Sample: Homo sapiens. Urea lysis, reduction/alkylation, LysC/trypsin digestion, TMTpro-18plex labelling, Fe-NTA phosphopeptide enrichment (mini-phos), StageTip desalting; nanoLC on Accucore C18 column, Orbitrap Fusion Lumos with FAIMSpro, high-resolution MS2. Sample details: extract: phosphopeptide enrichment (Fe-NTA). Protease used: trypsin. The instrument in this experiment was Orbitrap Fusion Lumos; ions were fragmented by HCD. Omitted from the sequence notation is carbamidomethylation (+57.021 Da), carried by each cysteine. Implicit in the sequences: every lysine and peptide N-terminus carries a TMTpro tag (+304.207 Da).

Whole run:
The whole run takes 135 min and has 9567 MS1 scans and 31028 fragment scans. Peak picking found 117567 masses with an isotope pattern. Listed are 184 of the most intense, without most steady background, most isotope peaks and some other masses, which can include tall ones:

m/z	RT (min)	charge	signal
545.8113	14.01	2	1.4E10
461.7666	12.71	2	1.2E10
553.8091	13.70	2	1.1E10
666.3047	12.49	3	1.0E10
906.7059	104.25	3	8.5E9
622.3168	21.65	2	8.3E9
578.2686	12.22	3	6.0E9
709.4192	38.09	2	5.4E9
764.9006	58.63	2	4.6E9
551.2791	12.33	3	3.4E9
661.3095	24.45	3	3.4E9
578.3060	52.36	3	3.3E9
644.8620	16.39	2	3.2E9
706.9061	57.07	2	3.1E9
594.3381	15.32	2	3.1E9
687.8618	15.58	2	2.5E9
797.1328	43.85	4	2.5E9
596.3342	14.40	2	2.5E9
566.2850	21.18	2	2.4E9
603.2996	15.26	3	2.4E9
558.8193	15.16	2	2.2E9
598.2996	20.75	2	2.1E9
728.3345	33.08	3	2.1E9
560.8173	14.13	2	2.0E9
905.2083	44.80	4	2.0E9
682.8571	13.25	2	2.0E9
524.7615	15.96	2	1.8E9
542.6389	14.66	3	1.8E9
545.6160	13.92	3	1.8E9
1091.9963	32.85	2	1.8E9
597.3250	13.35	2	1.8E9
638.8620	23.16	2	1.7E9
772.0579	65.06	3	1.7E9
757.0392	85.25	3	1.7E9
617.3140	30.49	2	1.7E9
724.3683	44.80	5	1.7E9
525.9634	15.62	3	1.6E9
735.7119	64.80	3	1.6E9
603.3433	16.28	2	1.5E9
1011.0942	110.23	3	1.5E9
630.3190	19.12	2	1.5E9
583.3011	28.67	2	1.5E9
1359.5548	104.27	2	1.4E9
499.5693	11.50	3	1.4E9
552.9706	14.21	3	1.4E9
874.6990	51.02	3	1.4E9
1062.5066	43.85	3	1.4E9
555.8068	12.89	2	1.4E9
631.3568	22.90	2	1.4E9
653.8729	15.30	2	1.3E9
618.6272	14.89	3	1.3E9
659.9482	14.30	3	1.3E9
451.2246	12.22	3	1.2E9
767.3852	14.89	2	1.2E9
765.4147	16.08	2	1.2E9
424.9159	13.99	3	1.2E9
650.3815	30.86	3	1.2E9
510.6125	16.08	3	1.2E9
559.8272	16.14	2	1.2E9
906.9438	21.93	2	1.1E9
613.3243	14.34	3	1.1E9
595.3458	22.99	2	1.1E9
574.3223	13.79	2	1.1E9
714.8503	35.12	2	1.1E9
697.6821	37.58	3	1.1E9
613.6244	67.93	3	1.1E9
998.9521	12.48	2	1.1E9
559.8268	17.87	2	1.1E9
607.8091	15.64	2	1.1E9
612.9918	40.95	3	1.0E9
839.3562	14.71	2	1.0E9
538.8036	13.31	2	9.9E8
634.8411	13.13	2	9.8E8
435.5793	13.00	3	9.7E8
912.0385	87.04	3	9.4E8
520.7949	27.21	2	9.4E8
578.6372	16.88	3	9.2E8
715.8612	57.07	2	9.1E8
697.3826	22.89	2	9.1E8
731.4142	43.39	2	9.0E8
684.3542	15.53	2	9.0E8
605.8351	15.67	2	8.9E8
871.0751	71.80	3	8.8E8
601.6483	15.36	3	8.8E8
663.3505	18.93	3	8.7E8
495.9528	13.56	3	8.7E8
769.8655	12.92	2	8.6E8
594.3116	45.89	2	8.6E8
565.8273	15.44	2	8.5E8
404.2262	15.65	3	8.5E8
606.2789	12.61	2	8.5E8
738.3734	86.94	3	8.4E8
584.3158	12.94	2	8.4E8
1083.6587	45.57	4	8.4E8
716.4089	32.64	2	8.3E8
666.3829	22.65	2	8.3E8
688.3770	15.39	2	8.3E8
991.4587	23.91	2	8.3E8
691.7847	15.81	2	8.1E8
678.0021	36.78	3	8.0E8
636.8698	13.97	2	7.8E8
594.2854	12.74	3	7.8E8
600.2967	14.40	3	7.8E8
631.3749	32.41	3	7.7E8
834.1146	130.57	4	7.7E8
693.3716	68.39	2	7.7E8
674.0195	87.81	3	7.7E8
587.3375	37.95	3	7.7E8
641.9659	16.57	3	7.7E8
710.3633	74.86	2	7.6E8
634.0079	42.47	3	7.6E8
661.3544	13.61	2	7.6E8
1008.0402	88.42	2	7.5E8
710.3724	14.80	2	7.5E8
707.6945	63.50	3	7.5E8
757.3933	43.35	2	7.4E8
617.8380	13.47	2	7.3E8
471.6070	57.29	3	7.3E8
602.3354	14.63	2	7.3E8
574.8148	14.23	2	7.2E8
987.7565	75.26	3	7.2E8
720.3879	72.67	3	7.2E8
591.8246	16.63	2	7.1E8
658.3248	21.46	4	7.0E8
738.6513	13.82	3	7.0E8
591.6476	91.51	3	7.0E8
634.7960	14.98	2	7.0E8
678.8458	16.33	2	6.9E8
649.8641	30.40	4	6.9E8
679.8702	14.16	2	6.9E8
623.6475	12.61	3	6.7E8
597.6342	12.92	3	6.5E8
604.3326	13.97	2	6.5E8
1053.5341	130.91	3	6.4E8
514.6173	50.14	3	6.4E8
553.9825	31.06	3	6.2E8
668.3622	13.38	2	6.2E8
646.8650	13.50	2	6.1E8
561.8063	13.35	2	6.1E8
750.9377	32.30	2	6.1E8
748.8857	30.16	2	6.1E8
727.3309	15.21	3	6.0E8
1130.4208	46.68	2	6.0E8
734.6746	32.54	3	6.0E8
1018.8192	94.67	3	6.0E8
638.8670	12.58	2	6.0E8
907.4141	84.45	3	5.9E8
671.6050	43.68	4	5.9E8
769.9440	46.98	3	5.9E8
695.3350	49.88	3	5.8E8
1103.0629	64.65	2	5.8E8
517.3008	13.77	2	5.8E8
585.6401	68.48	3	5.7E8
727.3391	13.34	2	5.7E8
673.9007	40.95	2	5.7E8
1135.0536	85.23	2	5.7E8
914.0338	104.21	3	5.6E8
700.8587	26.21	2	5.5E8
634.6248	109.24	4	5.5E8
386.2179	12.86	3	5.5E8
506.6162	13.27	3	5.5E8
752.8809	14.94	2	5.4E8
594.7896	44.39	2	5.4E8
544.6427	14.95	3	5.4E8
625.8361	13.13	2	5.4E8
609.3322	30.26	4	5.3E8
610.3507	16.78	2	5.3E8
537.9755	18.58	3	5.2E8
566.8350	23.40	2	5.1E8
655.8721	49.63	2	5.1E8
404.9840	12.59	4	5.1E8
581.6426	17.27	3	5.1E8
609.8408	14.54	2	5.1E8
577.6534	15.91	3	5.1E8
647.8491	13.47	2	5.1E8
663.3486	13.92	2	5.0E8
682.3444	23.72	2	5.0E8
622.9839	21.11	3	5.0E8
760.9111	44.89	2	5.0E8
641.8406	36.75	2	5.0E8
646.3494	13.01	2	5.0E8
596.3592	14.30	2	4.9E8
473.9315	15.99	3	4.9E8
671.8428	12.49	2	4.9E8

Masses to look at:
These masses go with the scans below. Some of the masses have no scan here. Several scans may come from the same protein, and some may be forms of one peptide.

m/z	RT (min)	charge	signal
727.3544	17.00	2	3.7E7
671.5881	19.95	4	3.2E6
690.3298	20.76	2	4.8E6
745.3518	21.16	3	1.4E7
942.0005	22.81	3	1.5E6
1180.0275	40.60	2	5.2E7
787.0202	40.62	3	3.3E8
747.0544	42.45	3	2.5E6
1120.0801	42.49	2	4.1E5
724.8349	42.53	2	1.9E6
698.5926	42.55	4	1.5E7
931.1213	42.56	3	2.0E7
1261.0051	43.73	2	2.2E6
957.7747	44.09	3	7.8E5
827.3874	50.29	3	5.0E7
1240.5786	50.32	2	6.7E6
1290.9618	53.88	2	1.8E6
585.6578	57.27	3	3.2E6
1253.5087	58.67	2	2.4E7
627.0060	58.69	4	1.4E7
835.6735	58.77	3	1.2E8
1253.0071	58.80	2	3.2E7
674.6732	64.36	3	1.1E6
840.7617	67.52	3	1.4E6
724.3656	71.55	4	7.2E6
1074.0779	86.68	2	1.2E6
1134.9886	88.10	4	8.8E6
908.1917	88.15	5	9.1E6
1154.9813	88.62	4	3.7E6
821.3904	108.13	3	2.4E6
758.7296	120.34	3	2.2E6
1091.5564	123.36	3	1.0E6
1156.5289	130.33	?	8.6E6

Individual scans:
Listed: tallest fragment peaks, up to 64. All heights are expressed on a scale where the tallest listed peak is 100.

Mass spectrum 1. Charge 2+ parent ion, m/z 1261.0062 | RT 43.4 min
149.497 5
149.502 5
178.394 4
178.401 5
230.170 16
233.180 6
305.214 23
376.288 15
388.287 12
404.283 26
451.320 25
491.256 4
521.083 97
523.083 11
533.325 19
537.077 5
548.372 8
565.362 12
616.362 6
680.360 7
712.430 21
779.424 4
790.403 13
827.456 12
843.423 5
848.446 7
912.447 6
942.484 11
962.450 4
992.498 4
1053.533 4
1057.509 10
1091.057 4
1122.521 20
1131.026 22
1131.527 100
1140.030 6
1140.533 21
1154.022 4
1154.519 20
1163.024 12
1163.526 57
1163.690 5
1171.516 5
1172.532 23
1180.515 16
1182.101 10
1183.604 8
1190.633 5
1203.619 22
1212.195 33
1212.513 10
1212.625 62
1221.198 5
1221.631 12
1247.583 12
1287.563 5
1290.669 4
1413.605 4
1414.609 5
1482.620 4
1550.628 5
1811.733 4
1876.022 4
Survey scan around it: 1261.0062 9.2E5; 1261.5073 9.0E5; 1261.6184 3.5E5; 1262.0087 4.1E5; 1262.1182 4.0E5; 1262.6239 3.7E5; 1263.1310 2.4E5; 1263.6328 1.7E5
First choice: VEM[Oxidation]YS[Phospho]GS[Phospho]DDDDDFNK [0.99]
Fragment ions: 305.214 cleaved tag, 376.288 a1, 404.283 b1, 451.320 y1, 533.325 b2, 565.362 y2, 616.362 b3-CH4SO, 680.360 b3, 712.430 y3, 779.424 b4-CH4SO, 827.456 y4, 843.423 b4, 912.447 b5-H3PO4, 942.484 y5, 1057.509 y6, 1154.519 y7-H2O, 1172.532 y7, 1287.563 y8, 1413.605 y10-H3PO4, 1414.609 y10-H3PO4 isotope

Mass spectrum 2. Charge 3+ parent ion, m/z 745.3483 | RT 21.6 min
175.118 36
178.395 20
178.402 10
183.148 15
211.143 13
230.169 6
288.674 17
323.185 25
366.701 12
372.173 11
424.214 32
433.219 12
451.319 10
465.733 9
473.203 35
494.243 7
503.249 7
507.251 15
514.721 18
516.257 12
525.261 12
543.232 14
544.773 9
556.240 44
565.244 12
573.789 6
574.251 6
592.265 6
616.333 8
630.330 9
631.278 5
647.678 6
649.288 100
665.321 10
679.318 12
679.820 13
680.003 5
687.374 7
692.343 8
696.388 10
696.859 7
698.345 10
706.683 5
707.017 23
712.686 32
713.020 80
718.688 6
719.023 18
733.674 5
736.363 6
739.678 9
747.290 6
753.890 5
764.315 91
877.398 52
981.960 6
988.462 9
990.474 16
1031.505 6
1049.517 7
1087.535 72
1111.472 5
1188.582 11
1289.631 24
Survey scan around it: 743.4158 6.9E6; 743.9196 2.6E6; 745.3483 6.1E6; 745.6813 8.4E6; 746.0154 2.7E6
First choice: none found

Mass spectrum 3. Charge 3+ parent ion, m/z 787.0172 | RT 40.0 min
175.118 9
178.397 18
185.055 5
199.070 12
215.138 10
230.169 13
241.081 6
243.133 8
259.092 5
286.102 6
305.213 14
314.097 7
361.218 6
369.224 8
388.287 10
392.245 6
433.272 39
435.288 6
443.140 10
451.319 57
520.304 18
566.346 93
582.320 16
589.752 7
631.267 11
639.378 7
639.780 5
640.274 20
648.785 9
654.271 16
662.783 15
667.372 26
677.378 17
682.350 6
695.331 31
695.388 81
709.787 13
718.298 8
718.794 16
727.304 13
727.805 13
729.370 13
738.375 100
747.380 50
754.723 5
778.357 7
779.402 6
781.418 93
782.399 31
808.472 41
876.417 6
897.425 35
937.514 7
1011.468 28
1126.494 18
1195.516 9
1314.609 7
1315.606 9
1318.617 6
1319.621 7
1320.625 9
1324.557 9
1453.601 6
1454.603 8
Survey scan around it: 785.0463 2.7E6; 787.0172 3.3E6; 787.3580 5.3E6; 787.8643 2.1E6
First choice: QSFDDNDS[Phospho]EELEDK [0.99]
Fragment ions: 215.138 int(EL-CO), 241.081 int(EE-H2O), 243.133 int(EL), 259.092 int(EE), 305.213 cleaved tag, 433.272 b1, 451.319 y1, 520.304 b2, 566.346 y2, 639.378 a3, 667.372 b3, 677.378 y3-H2O, 695.388 y3, 782.399 b4, 808.472 y4, 897.425 b5, 937.514 y5, 1011.468 b6, 1126.494 b7, 1195.516 b8-H3PO4, 1324.557 b9-H3PO4, 1453.601 b10-H3PO4, 1454.603 b10-H3PO4 isotope

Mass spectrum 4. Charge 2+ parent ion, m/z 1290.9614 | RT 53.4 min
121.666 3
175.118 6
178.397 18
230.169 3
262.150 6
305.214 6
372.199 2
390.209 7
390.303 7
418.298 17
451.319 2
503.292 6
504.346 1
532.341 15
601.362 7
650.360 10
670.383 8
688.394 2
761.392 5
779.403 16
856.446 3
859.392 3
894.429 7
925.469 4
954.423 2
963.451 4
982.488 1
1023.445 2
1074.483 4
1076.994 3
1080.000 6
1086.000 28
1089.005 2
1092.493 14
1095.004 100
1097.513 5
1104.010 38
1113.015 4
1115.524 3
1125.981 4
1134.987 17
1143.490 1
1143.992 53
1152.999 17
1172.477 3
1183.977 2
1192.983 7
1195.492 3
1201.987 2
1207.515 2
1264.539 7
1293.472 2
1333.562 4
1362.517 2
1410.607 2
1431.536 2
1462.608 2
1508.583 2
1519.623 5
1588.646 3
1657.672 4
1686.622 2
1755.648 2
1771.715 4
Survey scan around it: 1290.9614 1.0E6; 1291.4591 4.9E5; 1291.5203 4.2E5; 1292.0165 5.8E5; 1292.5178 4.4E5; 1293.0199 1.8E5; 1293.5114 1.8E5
First choice: INS[Phospho]S[Phospho]GES[Phospho]GDES[Phospho]DEFLQSR [0.85]; else none of these [0.15]
Fragment ions: 175.118 y1, 262.150 y2, 305.214 cleaved tag, 372.199 y3-H2O, 390.209 y3, 390.303 a1, 418.298 b1, 503.292 y4, 504.346 a2, 532.341 b2, 601.362 b3-H3PO4, 650.360 y5, 761.392 y6-H2O, 779.403 y6, 894.429 y7, 954.423 b6-H3PO4, 963.451 y8-H3PO4, 1092.493 y9-H3PO4, 1207.515 y10-H3PO4, 1264.539 y11-H3PO4, 1293.472 b9-H3PO4, 1362.517 y11, 1431.536 y12-H3PO4

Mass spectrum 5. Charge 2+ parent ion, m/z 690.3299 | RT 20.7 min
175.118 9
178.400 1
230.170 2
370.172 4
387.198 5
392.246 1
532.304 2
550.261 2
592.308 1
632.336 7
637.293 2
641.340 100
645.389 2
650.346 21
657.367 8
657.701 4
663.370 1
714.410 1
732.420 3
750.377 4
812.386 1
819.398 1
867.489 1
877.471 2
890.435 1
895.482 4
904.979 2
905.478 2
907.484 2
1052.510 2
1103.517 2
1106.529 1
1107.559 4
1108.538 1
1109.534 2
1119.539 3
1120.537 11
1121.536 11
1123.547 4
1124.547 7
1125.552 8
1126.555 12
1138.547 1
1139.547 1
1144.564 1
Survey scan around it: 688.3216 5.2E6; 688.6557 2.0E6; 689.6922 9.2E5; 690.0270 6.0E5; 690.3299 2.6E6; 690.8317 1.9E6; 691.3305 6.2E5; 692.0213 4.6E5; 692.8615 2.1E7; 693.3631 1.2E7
First choice: SAS[Phospho]LSYPDR [0.98]
Fragment ions: 175.118 y1, 370.172 y3-NH3, 387.198 y3, 392.246 b1, 532.304 b3-H3PO4, 550.261 y4, 637.293 y5, 641.340 precursor-H3PO4++, 645.389 b4-H3PO4, 732.420 b5-H3PO4, 750.377 y6, 812.386 b5-H2O, 819.398 y7-H3PO4, 890.435 y8-H3PO4, 895.482 b6-H3PO4, 1107.559 b8-H3PO4

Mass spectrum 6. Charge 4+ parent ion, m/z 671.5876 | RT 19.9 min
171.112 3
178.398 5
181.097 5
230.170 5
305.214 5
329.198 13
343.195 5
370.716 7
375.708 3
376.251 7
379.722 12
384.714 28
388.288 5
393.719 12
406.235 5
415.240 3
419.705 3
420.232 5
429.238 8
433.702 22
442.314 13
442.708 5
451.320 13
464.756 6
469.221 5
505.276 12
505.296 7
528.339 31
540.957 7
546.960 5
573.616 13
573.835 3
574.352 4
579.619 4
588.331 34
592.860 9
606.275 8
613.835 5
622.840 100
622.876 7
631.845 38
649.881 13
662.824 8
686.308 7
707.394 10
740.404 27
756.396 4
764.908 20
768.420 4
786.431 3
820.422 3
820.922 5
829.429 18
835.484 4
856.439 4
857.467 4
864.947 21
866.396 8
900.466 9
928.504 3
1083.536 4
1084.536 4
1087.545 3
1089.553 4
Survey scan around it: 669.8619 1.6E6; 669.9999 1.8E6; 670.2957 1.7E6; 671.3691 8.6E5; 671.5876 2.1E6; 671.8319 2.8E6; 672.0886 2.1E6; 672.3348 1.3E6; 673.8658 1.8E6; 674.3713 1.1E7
First choice: AET[Phospho]PTAAEDDNEGDKK [0.99]
Fragment ions: 305.214 cleaved tag, 376.251 b1, 442.314 y2++, 451.320 y1, 505.296 b2, 528.339 y4++, 588.331 b3-H3PO4, 592.860 y5++, 649.881 y6++, 686.308 b3, 707.394 y7++, 756.396 y8-NH3++, 764.908 y8++, 786.431 b5-H3PO4, 820.422 y9-H2O++, 820.922 y9-NH3++, 829.429 y9++, 856.439 y10-NH3++, 857.467 b6-H3PO4, 864.947 y10++, 866.396 b5-H2O, 900.466 y11++, 928.504 b7-H3PO4

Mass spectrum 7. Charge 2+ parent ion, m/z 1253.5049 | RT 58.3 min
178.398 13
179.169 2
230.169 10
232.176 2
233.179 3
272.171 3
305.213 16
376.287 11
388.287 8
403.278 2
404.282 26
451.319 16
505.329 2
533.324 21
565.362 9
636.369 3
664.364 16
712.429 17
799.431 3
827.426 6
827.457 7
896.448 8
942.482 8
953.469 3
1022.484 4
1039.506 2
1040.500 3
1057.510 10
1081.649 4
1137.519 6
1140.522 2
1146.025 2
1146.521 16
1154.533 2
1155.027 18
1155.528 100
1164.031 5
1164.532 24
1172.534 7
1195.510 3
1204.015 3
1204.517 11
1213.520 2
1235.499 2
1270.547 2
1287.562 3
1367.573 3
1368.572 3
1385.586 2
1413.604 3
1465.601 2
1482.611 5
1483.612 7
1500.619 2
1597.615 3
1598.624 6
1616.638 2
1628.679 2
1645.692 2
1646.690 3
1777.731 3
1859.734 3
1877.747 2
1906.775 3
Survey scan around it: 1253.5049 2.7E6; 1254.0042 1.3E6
First choice: VEMYS[Phospho]GS[Phospho]DDDDDFNK isolated at M+1 [0.99]
Fragment ions: 305.213 cleaved tag, 376.287 a1, 404.282 b1, 451.319 y1, 505.329 a2, 533.324 b2, 565.362 y2, 636.369 a3, 664.364 b3, 712.429 y3, 799.431 a4, 827.426 b4, 827.457 y4, 896.448 b5-H3PO4, 942.482 y5, 953.469 b6-H3PO4, 1039.506 y6-H2O, 1040.500 y6-H2O isotope, 1057.510 y6, 1154.533 y7-H2O, 1155.528 y7-H2O isotope, 1172.534 y7, 1204.015 precursor-H3PO4++, 1204.517 precursor-H3PO4++ isotope, 1235.499 b8-H3PO4, 1270.547 y8-NH3, 1287.562 y8, 1413.604 y10-H3PO4

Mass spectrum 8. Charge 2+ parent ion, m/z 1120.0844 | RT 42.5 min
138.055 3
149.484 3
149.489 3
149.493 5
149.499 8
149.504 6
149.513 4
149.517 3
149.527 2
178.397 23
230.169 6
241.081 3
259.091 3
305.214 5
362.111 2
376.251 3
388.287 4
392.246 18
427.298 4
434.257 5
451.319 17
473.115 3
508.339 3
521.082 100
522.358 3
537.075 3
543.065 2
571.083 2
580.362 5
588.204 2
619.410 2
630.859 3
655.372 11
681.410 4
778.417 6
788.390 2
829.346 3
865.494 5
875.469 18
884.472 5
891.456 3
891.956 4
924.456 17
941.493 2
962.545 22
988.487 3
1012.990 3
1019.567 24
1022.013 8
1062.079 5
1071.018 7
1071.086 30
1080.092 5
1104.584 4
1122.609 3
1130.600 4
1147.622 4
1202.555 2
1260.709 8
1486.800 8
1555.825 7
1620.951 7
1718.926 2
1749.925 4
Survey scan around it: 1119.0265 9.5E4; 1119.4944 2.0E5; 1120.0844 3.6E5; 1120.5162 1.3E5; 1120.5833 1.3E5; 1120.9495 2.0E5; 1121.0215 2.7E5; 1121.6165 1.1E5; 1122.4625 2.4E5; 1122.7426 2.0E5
First choice: SPPS[Phospho]PELQGPPSTEK [0.99]
Fragment ions: 305.214 cleaved tag, 362.111 int(PPS[Phospho]), 392.246 b1, 451.319 y1, 580.362 y2, 588.204 int(PPS[Phospho]PE), 630.859 y9++, 655.372 b4-H3PO4, 681.410 y3, 778.417 y12-H3PO4++, 865.494 y5, 875.469 y14-H3PO4++, 924.456 y14++, 962.545 y6, 1019.567 y7, 1071.086 precursor-H3PO4++, 1122.609 b8-H3PO4, 1130.600 y8-NH3, 1147.622 y8, 1260.709 y9, 1486.800 y11, 1555.825 y12-H3PO4, 1749.925 y14-H3PO4

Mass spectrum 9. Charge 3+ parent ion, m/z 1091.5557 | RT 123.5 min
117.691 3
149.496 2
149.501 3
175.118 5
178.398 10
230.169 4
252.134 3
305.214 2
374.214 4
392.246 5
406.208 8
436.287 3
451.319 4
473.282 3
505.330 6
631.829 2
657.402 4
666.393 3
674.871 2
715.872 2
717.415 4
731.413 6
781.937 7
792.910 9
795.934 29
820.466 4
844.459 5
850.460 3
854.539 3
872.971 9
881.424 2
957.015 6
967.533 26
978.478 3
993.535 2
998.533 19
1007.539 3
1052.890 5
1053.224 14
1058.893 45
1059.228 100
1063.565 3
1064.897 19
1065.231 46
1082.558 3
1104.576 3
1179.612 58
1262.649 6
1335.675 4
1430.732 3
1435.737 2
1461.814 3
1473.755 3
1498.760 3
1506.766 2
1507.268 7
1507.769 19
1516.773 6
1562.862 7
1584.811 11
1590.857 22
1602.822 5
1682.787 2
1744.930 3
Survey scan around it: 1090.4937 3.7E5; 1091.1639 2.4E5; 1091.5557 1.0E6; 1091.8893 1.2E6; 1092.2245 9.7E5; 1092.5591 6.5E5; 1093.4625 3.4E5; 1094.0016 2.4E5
First choice: SLPIRPCYGLEPGPAT[Phospho]PDFYALVAQR [0.99]
Fragment ions: 175.118 y1, 252.134 int(PGP), 305.214 cleaved tag, 374.214 y3, 392.246 b1, 436.287 b5++, 473.282 y4, 505.330 b2, 631.829 y11-H3PO4++, 657.402 y6, 674.871 b9++, 715.872 y13-H3PO4++, 731.413 b10++, 792.910 y15-H3PO4++, 795.934 b11++, 820.466 y7, 844.459 b12++, 854.539 b5-NH3, 872.971 b13++, 957.015 b15++, 967.533 y8, 998.533 b16-H3PO4++, 1058.893 precursor-H3PO4+++, 1059.228 precursor-H3PO4+++ isotope, 1082.558 y9, 1104.576 b18-H3PO4++, 1179.612 y10, 1262.649 y11-H3PO4, 1335.675 y24-H3PO4++, 1430.732 y13-H3PO4, 1461.814 b10, 1562.862 a11, 1584.811 y15-H3PO4, 1590.857 b11, 1682.787 y15, 1744.930 b13

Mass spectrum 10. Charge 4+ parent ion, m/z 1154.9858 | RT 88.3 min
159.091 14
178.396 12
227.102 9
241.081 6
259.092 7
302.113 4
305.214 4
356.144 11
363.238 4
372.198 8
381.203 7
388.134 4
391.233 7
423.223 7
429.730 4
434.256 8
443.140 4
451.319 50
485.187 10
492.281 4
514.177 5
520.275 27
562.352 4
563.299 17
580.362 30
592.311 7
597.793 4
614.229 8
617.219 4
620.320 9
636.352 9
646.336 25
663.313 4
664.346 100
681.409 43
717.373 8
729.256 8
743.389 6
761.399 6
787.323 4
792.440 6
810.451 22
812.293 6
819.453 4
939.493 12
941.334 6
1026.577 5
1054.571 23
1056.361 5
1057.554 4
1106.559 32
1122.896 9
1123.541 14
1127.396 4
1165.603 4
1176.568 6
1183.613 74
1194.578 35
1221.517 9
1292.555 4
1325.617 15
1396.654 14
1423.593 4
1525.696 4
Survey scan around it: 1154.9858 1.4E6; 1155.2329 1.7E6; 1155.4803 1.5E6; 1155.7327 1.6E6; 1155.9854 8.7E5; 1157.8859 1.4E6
First choice: EETPPPVEPEEEEDT[Phospho]EDAGLDDWEAMAS[Phospho]DEETEK [0.90]
Fragment ions: 159.091 W immonium, 227.102 int(EP), 241.081 int(EE-H2O), 259.092 int(EE), 302.113 int(DW), 305.214 cleaved tag, 356.144 int(EPE), 388.134 int(EEE), 391.233 int(PPPV), 423.223 int(PPVE), 434.256 b1, 451.319 y1, 485.187 int(EPEE), 520.275 int(PPPVE), 562.352 y2-H2O, 563.299 b2, 580.362 y2, 597.793 y8-H3PO4++, 614.229 int(PEEEE), 636.352 a3, 646.336 b3-H2O, 663.313 y9-H3PO4++, 664.346 b3, 681.409 y3, 729.256 int(PEEEED), 743.389 b4-H2O, 761.399 b4, 792.440 y4-H2O, 810.451 y4, 939.493 y5, 1026.577 a7, 1054.571 b7, 1123.541 y7-H3PO4, 1165.603 b8-H2O, 1183.613 b8, 1194.578 y8-H3PO4, 1221.517 y7, 1292.555 y8, 1325.617 y9-H3PO4, 1396.654 y10-H3PO4, 1423.593 y9, 1525.696 y11-H3PO4

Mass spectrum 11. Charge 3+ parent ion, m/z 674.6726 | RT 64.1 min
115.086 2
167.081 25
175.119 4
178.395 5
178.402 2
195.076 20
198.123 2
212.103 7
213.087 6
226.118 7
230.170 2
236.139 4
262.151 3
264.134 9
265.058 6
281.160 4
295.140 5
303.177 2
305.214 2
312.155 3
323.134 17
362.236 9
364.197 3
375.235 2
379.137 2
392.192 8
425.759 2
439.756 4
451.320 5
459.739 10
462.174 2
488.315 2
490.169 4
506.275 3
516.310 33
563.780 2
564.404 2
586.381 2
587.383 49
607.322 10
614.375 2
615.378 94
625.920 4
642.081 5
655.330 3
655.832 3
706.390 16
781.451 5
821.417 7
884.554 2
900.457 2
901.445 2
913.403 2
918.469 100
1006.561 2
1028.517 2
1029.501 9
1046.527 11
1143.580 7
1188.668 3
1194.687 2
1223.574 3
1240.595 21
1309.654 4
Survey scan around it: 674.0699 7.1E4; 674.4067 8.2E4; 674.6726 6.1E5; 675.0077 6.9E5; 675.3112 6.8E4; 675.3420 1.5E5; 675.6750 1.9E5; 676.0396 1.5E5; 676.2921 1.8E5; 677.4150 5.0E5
First choice: GPGVPS[Phospho]PQPDVTMLSR [0.99]
Fragment ions: 175.119 y1, 198.123 int(PQ-CO), 213.087 int(PD), 226.118 int(PQ), 262.151 y2, 265.058 int(PS[Phospho]), 305.214 cleaved tag, 312.155 int(PDV), 362.236 b1, 375.235 y3, 459.739 y8++, 488.315 a3, 490.169 int(PS[Phospho]PQ), 506.275 y4, 516.310 b3, 563.780 y10-NH3++, 587.383 a4, 607.322 y5, 615.378 b4, 655.330 y12-H3PO4++, 655.832 y12-H3PO4++ isotope, 706.390 y6, 781.451 b6-H3PO4, 821.417 y7, 900.457 y8-H2O, 901.445 y8-NH3, 918.469 y8, 1006.561 b8-H3PO4, 1028.517 y9-H2O, 1029.501 y9-NH3, 1046.527 y9, 1143.580 y10, 1309.654 y12-H3PO4

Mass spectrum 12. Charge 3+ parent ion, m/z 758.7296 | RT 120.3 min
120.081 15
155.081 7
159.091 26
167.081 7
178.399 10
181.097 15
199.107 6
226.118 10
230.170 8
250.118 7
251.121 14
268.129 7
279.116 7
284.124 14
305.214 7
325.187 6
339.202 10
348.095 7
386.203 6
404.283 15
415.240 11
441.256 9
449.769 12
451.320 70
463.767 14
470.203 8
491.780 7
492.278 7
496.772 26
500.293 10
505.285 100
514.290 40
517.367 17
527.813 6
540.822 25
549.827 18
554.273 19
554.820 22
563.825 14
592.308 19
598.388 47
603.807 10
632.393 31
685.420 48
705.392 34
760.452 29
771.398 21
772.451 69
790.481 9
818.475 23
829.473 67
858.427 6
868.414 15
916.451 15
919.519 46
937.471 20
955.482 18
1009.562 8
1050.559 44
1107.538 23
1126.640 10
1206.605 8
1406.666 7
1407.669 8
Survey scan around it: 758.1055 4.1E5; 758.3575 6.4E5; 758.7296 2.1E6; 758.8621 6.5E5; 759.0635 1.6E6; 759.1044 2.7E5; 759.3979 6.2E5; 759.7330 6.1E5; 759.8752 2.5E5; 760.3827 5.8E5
First choice: VLDQS[Phospho]PTVMFSSFK [0.99]
Fragment ions: 120.081 F immonium, 181.097 int(PT-H2O), 199.107 int(PT), 251.121 int(MF-CO), 279.116 int(MF), 305.214 cleaved tag, 404.283 b1, 451.320 y1, 517.367 b2, 598.388 y2, 632.393 b3, 685.420 y3, 760.452 b4, 772.451 y4, 829.473 b5-H3PO4, 919.519 y5, 1050.559 y6, 1107.538 b7-H2O, 1126.640 b8-H3PO4, 1206.605 b8-H2O

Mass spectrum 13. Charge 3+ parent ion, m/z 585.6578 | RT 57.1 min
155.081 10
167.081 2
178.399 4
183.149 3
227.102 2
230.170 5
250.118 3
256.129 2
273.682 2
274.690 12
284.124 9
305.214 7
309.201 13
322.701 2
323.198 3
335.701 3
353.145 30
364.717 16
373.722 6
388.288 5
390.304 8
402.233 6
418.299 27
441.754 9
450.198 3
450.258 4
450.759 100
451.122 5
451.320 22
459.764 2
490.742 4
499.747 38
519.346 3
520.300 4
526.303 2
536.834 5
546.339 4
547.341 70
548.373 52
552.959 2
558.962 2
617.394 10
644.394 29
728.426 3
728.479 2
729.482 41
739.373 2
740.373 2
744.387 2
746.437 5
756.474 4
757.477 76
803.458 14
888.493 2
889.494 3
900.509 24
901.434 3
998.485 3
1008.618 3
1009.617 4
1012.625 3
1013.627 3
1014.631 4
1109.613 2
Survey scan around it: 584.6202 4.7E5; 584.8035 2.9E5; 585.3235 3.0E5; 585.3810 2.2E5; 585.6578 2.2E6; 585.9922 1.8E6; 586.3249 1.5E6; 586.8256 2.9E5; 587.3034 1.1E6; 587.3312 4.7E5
First choice: IEPIPGES[Phospho]PK [0.99]
Fragment ions: 155.081 int(PG), 227.102 int(EP), 274.690 y2++, 284.124 int(PGE), 305.214 cleaved tag, 309.201 y3-H3PO4++, 373.722 y4-H3PO4++, 390.304 a1, 402.233 y5-H3PO4++, 418.299 b1, 450.759 y6-H3PO4++, 451.122 int(PGES[Phospho]), 451.320 y1, 490.742 y6-H2O++, 499.747 y6++, 519.346 a2, 547.341 b2, 548.373 y2, 617.394 y3-H3PO4, 644.394 b3, 729.482 a4, 746.437 y4-H3PO4, 757.477 b4, 803.458 y5-H3PO4, 900.509 y6-H3PO4, 901.434 y5, 998.485 y6, 1109.613 b8-H3PO4

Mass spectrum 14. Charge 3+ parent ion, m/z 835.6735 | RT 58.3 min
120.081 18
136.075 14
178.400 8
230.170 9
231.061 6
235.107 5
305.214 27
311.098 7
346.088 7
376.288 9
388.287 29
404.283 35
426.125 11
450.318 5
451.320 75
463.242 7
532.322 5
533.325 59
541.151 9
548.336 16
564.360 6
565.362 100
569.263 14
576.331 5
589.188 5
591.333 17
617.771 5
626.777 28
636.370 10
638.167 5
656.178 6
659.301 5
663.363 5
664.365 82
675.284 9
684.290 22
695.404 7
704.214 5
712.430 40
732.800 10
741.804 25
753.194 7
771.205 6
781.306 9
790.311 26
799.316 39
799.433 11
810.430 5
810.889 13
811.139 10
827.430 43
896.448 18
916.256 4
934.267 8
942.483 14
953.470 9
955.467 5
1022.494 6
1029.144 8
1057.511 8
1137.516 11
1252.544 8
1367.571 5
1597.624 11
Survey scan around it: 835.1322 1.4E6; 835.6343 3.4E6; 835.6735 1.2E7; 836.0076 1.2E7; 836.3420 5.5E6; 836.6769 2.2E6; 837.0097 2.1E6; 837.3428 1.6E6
Against scan 1, the neutral mass is about 16.00 Da lighter. Recurring here: that scan's b1, b2, y1, y2, y3, y5 and y6. Shifted by that mass: that scan's b3 to 664.365, b4 to 827.430.
First choice: VEMYS[Phospho]GS[Phospho]DDDDDFNK [0.99]
Fragment ions: 120.081 F immonium, 136.075 Y immonium, 231.061 int(DD), 305.214 cleaved tag, 346.088 int(DDD), 376.288 a1, 404.283 b1, 451.320 y1, 533.325 b2, 548.336 y2-NH3, 565.362 y2, 636.370 a3, 664.365 b3, 695.404 y3-NH3, 712.430 y3, 799.433 a4, 810.430 y4-NH3, 827.430 b4, 896.448 b5-H3PO4, 942.483 y5, 953.470 b6-H3PO4, 1057.511 y6

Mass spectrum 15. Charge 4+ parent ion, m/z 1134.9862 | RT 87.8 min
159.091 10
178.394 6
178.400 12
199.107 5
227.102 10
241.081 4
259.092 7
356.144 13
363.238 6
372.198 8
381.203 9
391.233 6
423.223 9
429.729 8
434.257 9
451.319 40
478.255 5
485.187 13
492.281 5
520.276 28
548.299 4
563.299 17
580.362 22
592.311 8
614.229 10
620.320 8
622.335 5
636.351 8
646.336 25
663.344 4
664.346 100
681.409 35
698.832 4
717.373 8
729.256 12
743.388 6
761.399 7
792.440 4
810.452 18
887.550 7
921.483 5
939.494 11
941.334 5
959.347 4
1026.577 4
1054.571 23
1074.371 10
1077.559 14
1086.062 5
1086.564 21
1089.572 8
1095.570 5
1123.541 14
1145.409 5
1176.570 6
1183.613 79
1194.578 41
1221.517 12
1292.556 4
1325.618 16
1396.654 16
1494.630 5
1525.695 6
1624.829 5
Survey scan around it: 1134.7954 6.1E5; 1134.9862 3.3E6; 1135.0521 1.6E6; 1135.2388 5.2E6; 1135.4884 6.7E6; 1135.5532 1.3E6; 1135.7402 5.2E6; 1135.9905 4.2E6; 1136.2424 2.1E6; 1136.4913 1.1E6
Relative to scan 10, the neutral mass is about 80.00 Da lighter. Recurring here: scan 10's b8, y1, y2, y3, y4, y5, y7 and y8.
First choice: EETPPPVEPEEEEDTEDAGLDDWEAMAS[Phospho]DEETEK [0.90]
Fragment ions: 159.091 W immonium, 199.107 int(TP), 227.102 int(EP), 241.081 int(EE-H2O), 259.092 int(EE), 356.144 int(EPE), 391.233 int(PPPV), 423.223 int(PPVE), 434.257 b1, 451.319 y1, 485.187 int(EPEE), 520.276 int(PPPVE), 563.299 b2, 580.362 y2, 614.229 int(PEEEE), 636.351 a3, 646.336 b3-H2O, 664.346 b3, 681.409 y3, 698.832 y10-H3PO4++, 729.256 int(PEEEED), 743.388 b4-H2O, 761.399 b4, 792.440 y4-H2O, 810.452 y4, 921.483 y5-H2O, 939.494 y5, 1026.577 a7, 1054.571 b7, 1123.541 y7-H3PO4, 1183.613 b8, 1194.578 y8-H3PO4, 1221.517 y7, 1292.556 y8, 1325.618 y9-H3PO4, 1396.654 y10-H3PO4, 1494.630 y10, 1525.695 y11-H3PO4

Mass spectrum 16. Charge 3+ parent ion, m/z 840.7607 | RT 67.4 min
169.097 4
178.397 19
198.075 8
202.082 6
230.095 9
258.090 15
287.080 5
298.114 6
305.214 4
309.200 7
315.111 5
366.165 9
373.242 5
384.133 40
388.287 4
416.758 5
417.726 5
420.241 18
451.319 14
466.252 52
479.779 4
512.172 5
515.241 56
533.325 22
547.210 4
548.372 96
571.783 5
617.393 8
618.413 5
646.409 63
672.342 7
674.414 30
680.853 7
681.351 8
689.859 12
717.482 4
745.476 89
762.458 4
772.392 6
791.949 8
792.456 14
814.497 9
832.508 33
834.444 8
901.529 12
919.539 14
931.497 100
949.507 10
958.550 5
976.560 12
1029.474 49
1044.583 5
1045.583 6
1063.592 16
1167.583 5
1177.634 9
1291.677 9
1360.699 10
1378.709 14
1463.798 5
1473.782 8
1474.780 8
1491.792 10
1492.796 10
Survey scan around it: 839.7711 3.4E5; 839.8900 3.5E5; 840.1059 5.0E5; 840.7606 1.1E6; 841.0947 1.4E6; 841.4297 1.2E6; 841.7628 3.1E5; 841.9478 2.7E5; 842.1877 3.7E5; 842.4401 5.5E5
First choice: DLLVSSGSNNSLPCGS[Phospho]PK [0.99]
Fragment ions: 202.082 int(SN), 230.095 int(PC-CO), 258.090 int(PC), 305.214 cleaved tag, 309.200 y3-H3PO4++, 315.111 int(PCG), 417.726 y5-H3PO4++, 420.241 b1, 451.319 y1, 466.252 y6-H3PO4++, 515.241 y6++, 533.325 b2, 548.372 y2, 571.783 y7++, 617.393 y3-H3PO4, 618.413 a3, 646.409 b3, 674.414 y4-H3PO4, 717.482 a4, 745.476 b4, 772.392 y4, 814.497 b5-H2O, 832.508 b5, 834.444 y5-H3PO4, 901.529 b6-H2O, 919.539 b6, 931.497 y6-H3PO4, 958.550 b7-H2O, 976.560 b7, 1029.474 y6, 1044.583 y7-H3PO4, 1045.583 b8-H2O, 1063.592 b8, 1177.634 b9, 1291.677 b10, 1360.699 b11-H2O, 1378.709 b11, 1463.798 a12, 1473.782 b12-H2O, 1474.780 b12-NH3, 1491.792 b12, 1492.796 b12 isotope

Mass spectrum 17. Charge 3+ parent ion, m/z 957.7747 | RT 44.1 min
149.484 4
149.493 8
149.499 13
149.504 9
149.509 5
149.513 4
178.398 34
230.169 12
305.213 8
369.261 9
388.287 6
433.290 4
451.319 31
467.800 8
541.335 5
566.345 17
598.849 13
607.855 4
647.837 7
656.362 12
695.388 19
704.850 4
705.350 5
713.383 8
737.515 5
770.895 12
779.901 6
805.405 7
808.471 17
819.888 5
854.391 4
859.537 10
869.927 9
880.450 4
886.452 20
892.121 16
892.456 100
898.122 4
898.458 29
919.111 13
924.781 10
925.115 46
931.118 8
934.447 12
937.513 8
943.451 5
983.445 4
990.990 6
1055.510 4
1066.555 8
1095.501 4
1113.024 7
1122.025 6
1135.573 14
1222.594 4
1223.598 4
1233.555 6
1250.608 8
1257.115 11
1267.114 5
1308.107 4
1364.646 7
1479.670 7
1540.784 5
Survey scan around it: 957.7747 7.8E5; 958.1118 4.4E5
Against scan 3, this peptide measures about 512.27 Da heavier. Shared peaks include that scan's y1, y2, y3, y4 and y5.
First choice: KQS[Phospho]FDDNDS[Phospho]EELEDK [0.99]
Fragment ions: 305.213 cleaved tag, 369.261 b1++, 433.290 b2++, 451.319 y1, 467.800 b3-H3PO4++, 541.335 b4-H3PO4++, 566.345 y2, 598.849 b5-H3PO4++, 647.837 b5++, 656.362 b6-H3PO4++, 695.388 y3, 705.350 b6++, 713.383 b7-H3PO4++, 737.515 b1, 770.895 b8-H3PO4++, 808.471 y4, 819.888 b8++, 854.391 b9-H3PO4++, 925.115 precursor-H3PO4+++, 937.513 y5, 983.445 b11-H3PO4++, 1066.555 y6, 1135.573 y7-H3PO4, 1233.555 y7, 1250.608 y8-H3PO4, 1364.646 y9-H3PO4, 1479.670 y10-H3PO4, 1540.784 b8-H3PO4

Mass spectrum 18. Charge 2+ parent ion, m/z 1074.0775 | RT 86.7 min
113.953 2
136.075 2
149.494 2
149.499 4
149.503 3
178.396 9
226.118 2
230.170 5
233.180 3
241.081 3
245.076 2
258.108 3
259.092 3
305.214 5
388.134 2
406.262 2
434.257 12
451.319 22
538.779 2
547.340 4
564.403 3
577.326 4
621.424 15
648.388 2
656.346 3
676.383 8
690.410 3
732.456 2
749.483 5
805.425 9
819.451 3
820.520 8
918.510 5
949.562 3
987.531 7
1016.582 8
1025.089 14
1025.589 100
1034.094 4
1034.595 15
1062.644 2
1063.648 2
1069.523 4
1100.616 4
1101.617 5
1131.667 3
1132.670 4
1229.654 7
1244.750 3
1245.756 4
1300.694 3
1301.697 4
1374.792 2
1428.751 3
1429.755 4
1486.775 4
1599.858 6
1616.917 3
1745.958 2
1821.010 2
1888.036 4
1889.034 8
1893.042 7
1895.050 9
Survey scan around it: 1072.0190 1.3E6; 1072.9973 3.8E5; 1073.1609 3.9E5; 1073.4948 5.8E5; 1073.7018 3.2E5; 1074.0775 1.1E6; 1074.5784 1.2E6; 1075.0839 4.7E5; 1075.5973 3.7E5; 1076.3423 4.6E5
First choice: ELEELS[Phospho]LEAQGIK [0.99]
Fragment ions: 305.214 cleaved tag, 406.262 a1, 434.257 b1, 451.319 y1, 547.340 b2, 564.403 y2, 621.424 y3, 648.388 a3, 676.383 b3, 732.456 y4-NH3, 749.483 y4, 805.425 b4, 820.520 y5, 918.510 b5, 949.562 y6, 987.531 b6-H3PO4, 1025.089 precursor-H3PO4++, 1062.644 y7, 1063.648 y7 isotope, 1100.616 b7-H3PO4, 1131.667 y8-H3PO4, 1132.670 y8-H3PO4 isotope, 1229.654 y8, 1244.750 y9-H3PO4, 1245.756 y9-H3PO4 isotope, 1300.694 b9-H3PO4, 1301.697 b9-H3PO4 isotope, 1428.751 b10-H3PO4, 1429.755 b10-H3PO4 isotope

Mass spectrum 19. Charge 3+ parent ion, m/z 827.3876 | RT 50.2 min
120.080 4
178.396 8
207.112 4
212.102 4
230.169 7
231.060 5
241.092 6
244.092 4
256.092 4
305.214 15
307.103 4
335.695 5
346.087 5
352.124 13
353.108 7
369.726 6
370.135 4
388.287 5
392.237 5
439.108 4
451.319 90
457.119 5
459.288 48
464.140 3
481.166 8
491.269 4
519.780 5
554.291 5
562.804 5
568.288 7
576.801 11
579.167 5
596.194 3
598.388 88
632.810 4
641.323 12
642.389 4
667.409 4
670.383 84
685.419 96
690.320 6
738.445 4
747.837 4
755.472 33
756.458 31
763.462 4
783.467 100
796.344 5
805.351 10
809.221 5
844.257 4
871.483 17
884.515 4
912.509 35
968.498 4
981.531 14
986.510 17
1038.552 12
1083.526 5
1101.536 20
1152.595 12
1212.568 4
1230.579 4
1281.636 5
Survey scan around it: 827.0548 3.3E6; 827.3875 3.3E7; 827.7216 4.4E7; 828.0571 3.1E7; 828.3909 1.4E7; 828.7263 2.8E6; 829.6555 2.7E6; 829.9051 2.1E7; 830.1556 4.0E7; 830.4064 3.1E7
First choice: PGPNIES[Phospho]GNEDDDASFK [0.99]
Fragment ions: 120.080 F immonium, 212.102 int(PN), 231.060 int(DD), 244.092 int(NE), 305.214 cleaved tag, 346.087 int(DDD), 369.726 y4-H2O++, 451.319 y1, 459.288 b2, 598.388 y2, 642.389 a4, 667.409 y3-H2O, 670.383 b4, 685.419 y3, 738.445 y4-H2O, 755.472 a5, 756.458 y4, 783.467 b5, 871.483 y5, 884.515 a6, 912.509 b6, 968.498 y6-H2O, 981.531 b7-H3PO4, 986.510 y6, 1038.552 b8-H3PO4, 1083.526 y7-H2O, 1101.536 y7, 1152.595 b9-H3PO4, 1212.568 y8-H2O, 1230.579 y8, 1281.636 b10-H3PO4

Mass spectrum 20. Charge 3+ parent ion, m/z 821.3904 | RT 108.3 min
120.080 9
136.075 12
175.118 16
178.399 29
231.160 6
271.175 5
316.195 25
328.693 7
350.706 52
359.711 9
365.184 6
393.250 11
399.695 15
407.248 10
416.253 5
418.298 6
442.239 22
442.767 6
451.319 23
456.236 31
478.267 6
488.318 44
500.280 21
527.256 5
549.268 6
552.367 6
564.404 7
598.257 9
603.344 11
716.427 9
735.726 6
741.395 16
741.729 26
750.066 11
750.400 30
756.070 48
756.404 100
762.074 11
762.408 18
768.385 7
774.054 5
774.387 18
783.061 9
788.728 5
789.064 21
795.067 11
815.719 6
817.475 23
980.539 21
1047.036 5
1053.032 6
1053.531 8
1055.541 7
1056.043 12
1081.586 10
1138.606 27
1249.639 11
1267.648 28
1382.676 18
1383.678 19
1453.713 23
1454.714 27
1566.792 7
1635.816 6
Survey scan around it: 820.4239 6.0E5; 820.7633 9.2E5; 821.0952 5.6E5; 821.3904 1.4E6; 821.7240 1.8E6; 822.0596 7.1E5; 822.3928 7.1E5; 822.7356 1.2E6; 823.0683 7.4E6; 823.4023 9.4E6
First choice: RTS[Phospho]S[Phospho]IADEGTYTLDSILR [0.85]; else RT[Phospho]SS[Phospho]IADEGTYTLDSILR [0.10]
Fragment ions, assuming the first: 136.075 Y immonium, 175.118 y1, 231.160 b1++, 271.175 y2-NH3, 316.195 b3-H3PO4++, 365.184 b3++, 399.695 b4-H3PO4++, 456.236 b5-H3PO4++, 488.318 y4, 549.268 b7-H3PO4++, 598.257 b7++, 603.344 y5, 716.427 y6, 788.728 precursor-H3PO4+++, 815.719 precursor-NH3+++, 817.475 y7, 980.539 y8, 1081.586 y9, 1138.606 y10, 1249.639 y11-H2O, 1267.648 y11, 1382.676 y12, 1383.678 y12 isotope, 1453.713 y13, 1454.714 y13 isotope, 1566.792 y14, 1635.816 y15-H3PO4

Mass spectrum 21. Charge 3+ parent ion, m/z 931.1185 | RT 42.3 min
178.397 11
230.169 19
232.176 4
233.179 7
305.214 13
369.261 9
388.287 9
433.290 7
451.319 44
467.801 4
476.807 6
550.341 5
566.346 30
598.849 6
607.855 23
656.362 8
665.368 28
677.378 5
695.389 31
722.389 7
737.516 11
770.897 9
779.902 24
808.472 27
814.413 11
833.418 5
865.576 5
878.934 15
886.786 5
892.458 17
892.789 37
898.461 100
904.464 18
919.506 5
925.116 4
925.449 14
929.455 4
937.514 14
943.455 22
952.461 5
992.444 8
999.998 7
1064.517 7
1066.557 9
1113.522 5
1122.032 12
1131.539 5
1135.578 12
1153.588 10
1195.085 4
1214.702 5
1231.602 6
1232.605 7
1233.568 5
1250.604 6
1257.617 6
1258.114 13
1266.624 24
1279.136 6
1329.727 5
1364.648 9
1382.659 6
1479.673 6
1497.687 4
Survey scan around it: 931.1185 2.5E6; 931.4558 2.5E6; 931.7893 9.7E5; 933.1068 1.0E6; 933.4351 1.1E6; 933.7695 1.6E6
Against scan 17, the neutral mass is about 79.97 Da lighter. The peaks in common include that scan's b1++, b2++, y1, y2, y3, y4, y5 and y6. Moved by the same mass, divided by the ion's charge: scan 17's b5++ to 607.855, b6++ to 665.368, b8++ to 779.902.
First choice: KQSFDDNDS[Phospho]EELEDK [0.99]
Fragment ions: 305.214 cleaved tag, 369.261 b1++, 433.290 b2++, 451.319 y1, 467.801 b3-H2O++, 476.807 b3++, 550.341 b4++, 566.346 y2, 598.849 b5-H2O++, 607.855 b5++, 656.362 b6-H2O++, 665.368 b6++, 677.378 y3-H2O, 695.389 y3, 722.389 b7++, 737.516 b1, 770.897 b8-H2O++, 779.902 b8++, 808.472 y4, 814.413 b9-H3PO4++, 865.576 b2, 878.934 b10-H3PO4++, 898.461 precursor-H3PO4+++, 919.506 y5-H2O, 925.116 precursor-H2O+++, 925.449 precursor-NH3+++, 937.514 y5, 943.455 b11-H3PO4++, 992.444 b11++, 999.998 b12-H3PO4++, 1064.517 b13-H3PO4++, 1066.557 y6, 1122.032 b14-H3PO4++, 1135.578 y7-H3PO4, 1214.702 b5, 1250.604 y8-H3PO4, 1329.727 b6, 1364.648 y9-H3PO4, 1479.673 y10-H3PO4

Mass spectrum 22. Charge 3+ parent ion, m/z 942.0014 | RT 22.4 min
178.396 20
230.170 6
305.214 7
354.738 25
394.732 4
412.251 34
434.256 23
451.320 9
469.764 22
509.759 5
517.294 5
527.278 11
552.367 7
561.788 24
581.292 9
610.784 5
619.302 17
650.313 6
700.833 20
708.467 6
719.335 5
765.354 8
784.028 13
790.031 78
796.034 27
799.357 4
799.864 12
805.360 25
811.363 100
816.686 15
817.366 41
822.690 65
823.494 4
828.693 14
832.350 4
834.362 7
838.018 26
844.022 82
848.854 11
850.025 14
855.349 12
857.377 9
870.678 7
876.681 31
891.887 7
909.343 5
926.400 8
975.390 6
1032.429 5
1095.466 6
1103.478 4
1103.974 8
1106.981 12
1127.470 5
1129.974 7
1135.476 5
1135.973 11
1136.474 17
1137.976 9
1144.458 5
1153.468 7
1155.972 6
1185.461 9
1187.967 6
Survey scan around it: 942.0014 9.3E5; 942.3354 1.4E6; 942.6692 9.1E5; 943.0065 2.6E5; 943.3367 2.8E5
First choice: EM[Oxidation]S[Phospho]S[Phospho]DS[Phospho]EYDS[Phospho]DDDRTK [0.98]
Fragment ions: 305.214 cleaved tag, 354.738 y3++, 412.251 y4++, 434.256 b1, 451.320 y1, 469.764 y5++, 517.294 b2-CH4SO, 527.278 y6++, 552.367 y2, 561.788 y7-H3PO4++, 581.292 b2, 619.302 y8-H3PO4++, 650.313 b3-H3PO4, 700.833 y9-H3PO4++, 708.467 y3, 765.354 y10-H3PO4++, 823.494 y4, 848.854 y11-H3PO4++, 909.343 precursor-H3PO4+++

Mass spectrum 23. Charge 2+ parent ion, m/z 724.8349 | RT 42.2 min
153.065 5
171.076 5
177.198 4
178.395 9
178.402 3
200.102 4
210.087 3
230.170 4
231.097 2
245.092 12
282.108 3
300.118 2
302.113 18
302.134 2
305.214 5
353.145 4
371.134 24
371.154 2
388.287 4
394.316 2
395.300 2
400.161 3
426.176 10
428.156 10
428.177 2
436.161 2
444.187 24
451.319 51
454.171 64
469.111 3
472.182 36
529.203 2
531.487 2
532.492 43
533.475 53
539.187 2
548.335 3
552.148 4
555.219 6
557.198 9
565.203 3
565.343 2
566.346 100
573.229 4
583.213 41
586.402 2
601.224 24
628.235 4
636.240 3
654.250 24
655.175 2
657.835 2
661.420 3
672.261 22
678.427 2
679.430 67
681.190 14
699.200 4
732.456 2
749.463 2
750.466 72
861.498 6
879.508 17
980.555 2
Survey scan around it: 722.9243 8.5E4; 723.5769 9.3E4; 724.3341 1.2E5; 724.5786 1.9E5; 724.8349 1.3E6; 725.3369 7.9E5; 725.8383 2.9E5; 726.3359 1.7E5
First choice: no confident match

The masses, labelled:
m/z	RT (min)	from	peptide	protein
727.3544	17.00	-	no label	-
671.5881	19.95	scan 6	AET[Phospho]PTAAEDDNEGDKK	EIF5B
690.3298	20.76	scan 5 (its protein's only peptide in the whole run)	SAS[Phospho]LSYPDR	CNNM4 (rests on one peptide)
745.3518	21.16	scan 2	no label	-
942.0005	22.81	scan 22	EM[Oxidation]S[Phospho]S[Phospho]DS[Phospho]EYDS[Phospho]DDDRTK	EIF5B
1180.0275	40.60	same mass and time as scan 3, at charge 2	QSFDDNDS[Phospho]EELEDK	EIF5B
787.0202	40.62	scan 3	QSFDDNDS[Phospho]EELEDK	EIF5B
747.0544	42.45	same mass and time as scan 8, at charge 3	SPPS[Phospho]PELQGPPSTEK	BCL2L12
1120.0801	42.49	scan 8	SPPS[Phospho]PELQGPPSTEK	BCL2L12
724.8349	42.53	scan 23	no label	-
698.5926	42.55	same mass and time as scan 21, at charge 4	KQSFDDNDS[Phospho]EELEDK	EIF5B
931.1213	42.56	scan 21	KQSFDDNDS[Phospho]EELEDK	EIF5B
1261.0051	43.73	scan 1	VEM[Oxidation]YS[Phospho]GS[Phospho]DDDDDFNK	EIF5B
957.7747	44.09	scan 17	KQS[Phospho]FDDNDS[Phospho]EELEDK	EIF5B
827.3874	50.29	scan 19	PGPNIES[Phospho]GNEDDDASFK	EIF5B
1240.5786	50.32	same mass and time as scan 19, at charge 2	PGPNIES[Phospho]GNEDDDASFK	EIF5B
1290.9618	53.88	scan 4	INS[Phospho]S[Phospho]GES[Phospho]GDES[Phospho]DEFLQSR	EIF5B
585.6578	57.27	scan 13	IEPIPGES[Phospho]PK	EIF5B
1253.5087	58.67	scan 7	VEMYS[Phospho]GS[Phospho]DDDDDFNK isolated at M+1	EIF5B
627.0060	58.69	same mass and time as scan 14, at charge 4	VEMYS[Phospho]GS[Phospho]DDDDDFNK	EIF5B
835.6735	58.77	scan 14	VEMYS[Phospho]GS[Phospho]DDDDDFNK	EIF5B
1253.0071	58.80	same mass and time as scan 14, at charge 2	VEMYS[Phospho]GS[Phospho]DDDDDFNK	EIF5B
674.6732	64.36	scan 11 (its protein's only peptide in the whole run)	GPGVPS[Phospho]PQPDVTMLSR	BLOC1S1 (rests on one peptide)
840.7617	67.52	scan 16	DLLVSSGSNNSLPCGS[Phospho]PK	PRR14L
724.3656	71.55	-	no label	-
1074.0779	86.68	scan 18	ELEELS[Phospho]LEAQGIK	EIF5B
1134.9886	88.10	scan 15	EETPPPVEPEEEEDTEDAGLDDWEAMAS[Phospho]DEETEK	EIF5B
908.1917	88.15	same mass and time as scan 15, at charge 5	EETPPPVEPEEEEDTEDAGLDDWEAMAS[Phospho]DEETEK	EIF5B
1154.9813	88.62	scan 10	EETPPPVEPEEEEDT[Phospho]EDAGLDDWEAMAS[Phospho]DEETEK	EIF5B
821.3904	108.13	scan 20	RTS[Phospho]S[Phospho]IADEGTYTLDSILR (site uncertain)	MYO5A
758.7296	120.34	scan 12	VLDQS[Phospho]PTVMFSSFK	PRR14L
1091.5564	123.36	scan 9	SLPIRPCYGLEPGPAT[Phospho]PDFYALVAQR	BCL2L12
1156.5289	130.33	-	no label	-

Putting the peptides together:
- Scans 1, 3, 4, 6, 7, 10, 13, 14, 15, 17, 18, 19, 21 and 22: 10 peptides of Eukaryotic translation initiation factor 5B (EIF5B, O60841). These scans cover residues 61-73, 105-119, 131-145, 180-197, 208-224, 299-314, 484-517, 586-601 and 1161-1170 of its 1220 residues.
- Scans 8 and 9: 2 peptides of Bcl-2-like protein 12 (BCL2L12, Q9HB09). These scans cover residues 72-97 and 108-122 of its 250 residues.
- Scans 12 and 16: 2 peptides of Protein PRR14L (PRR14L, Q5THK1). These scans cover residues 941-954 and 1014-1031 of its 2151 residues.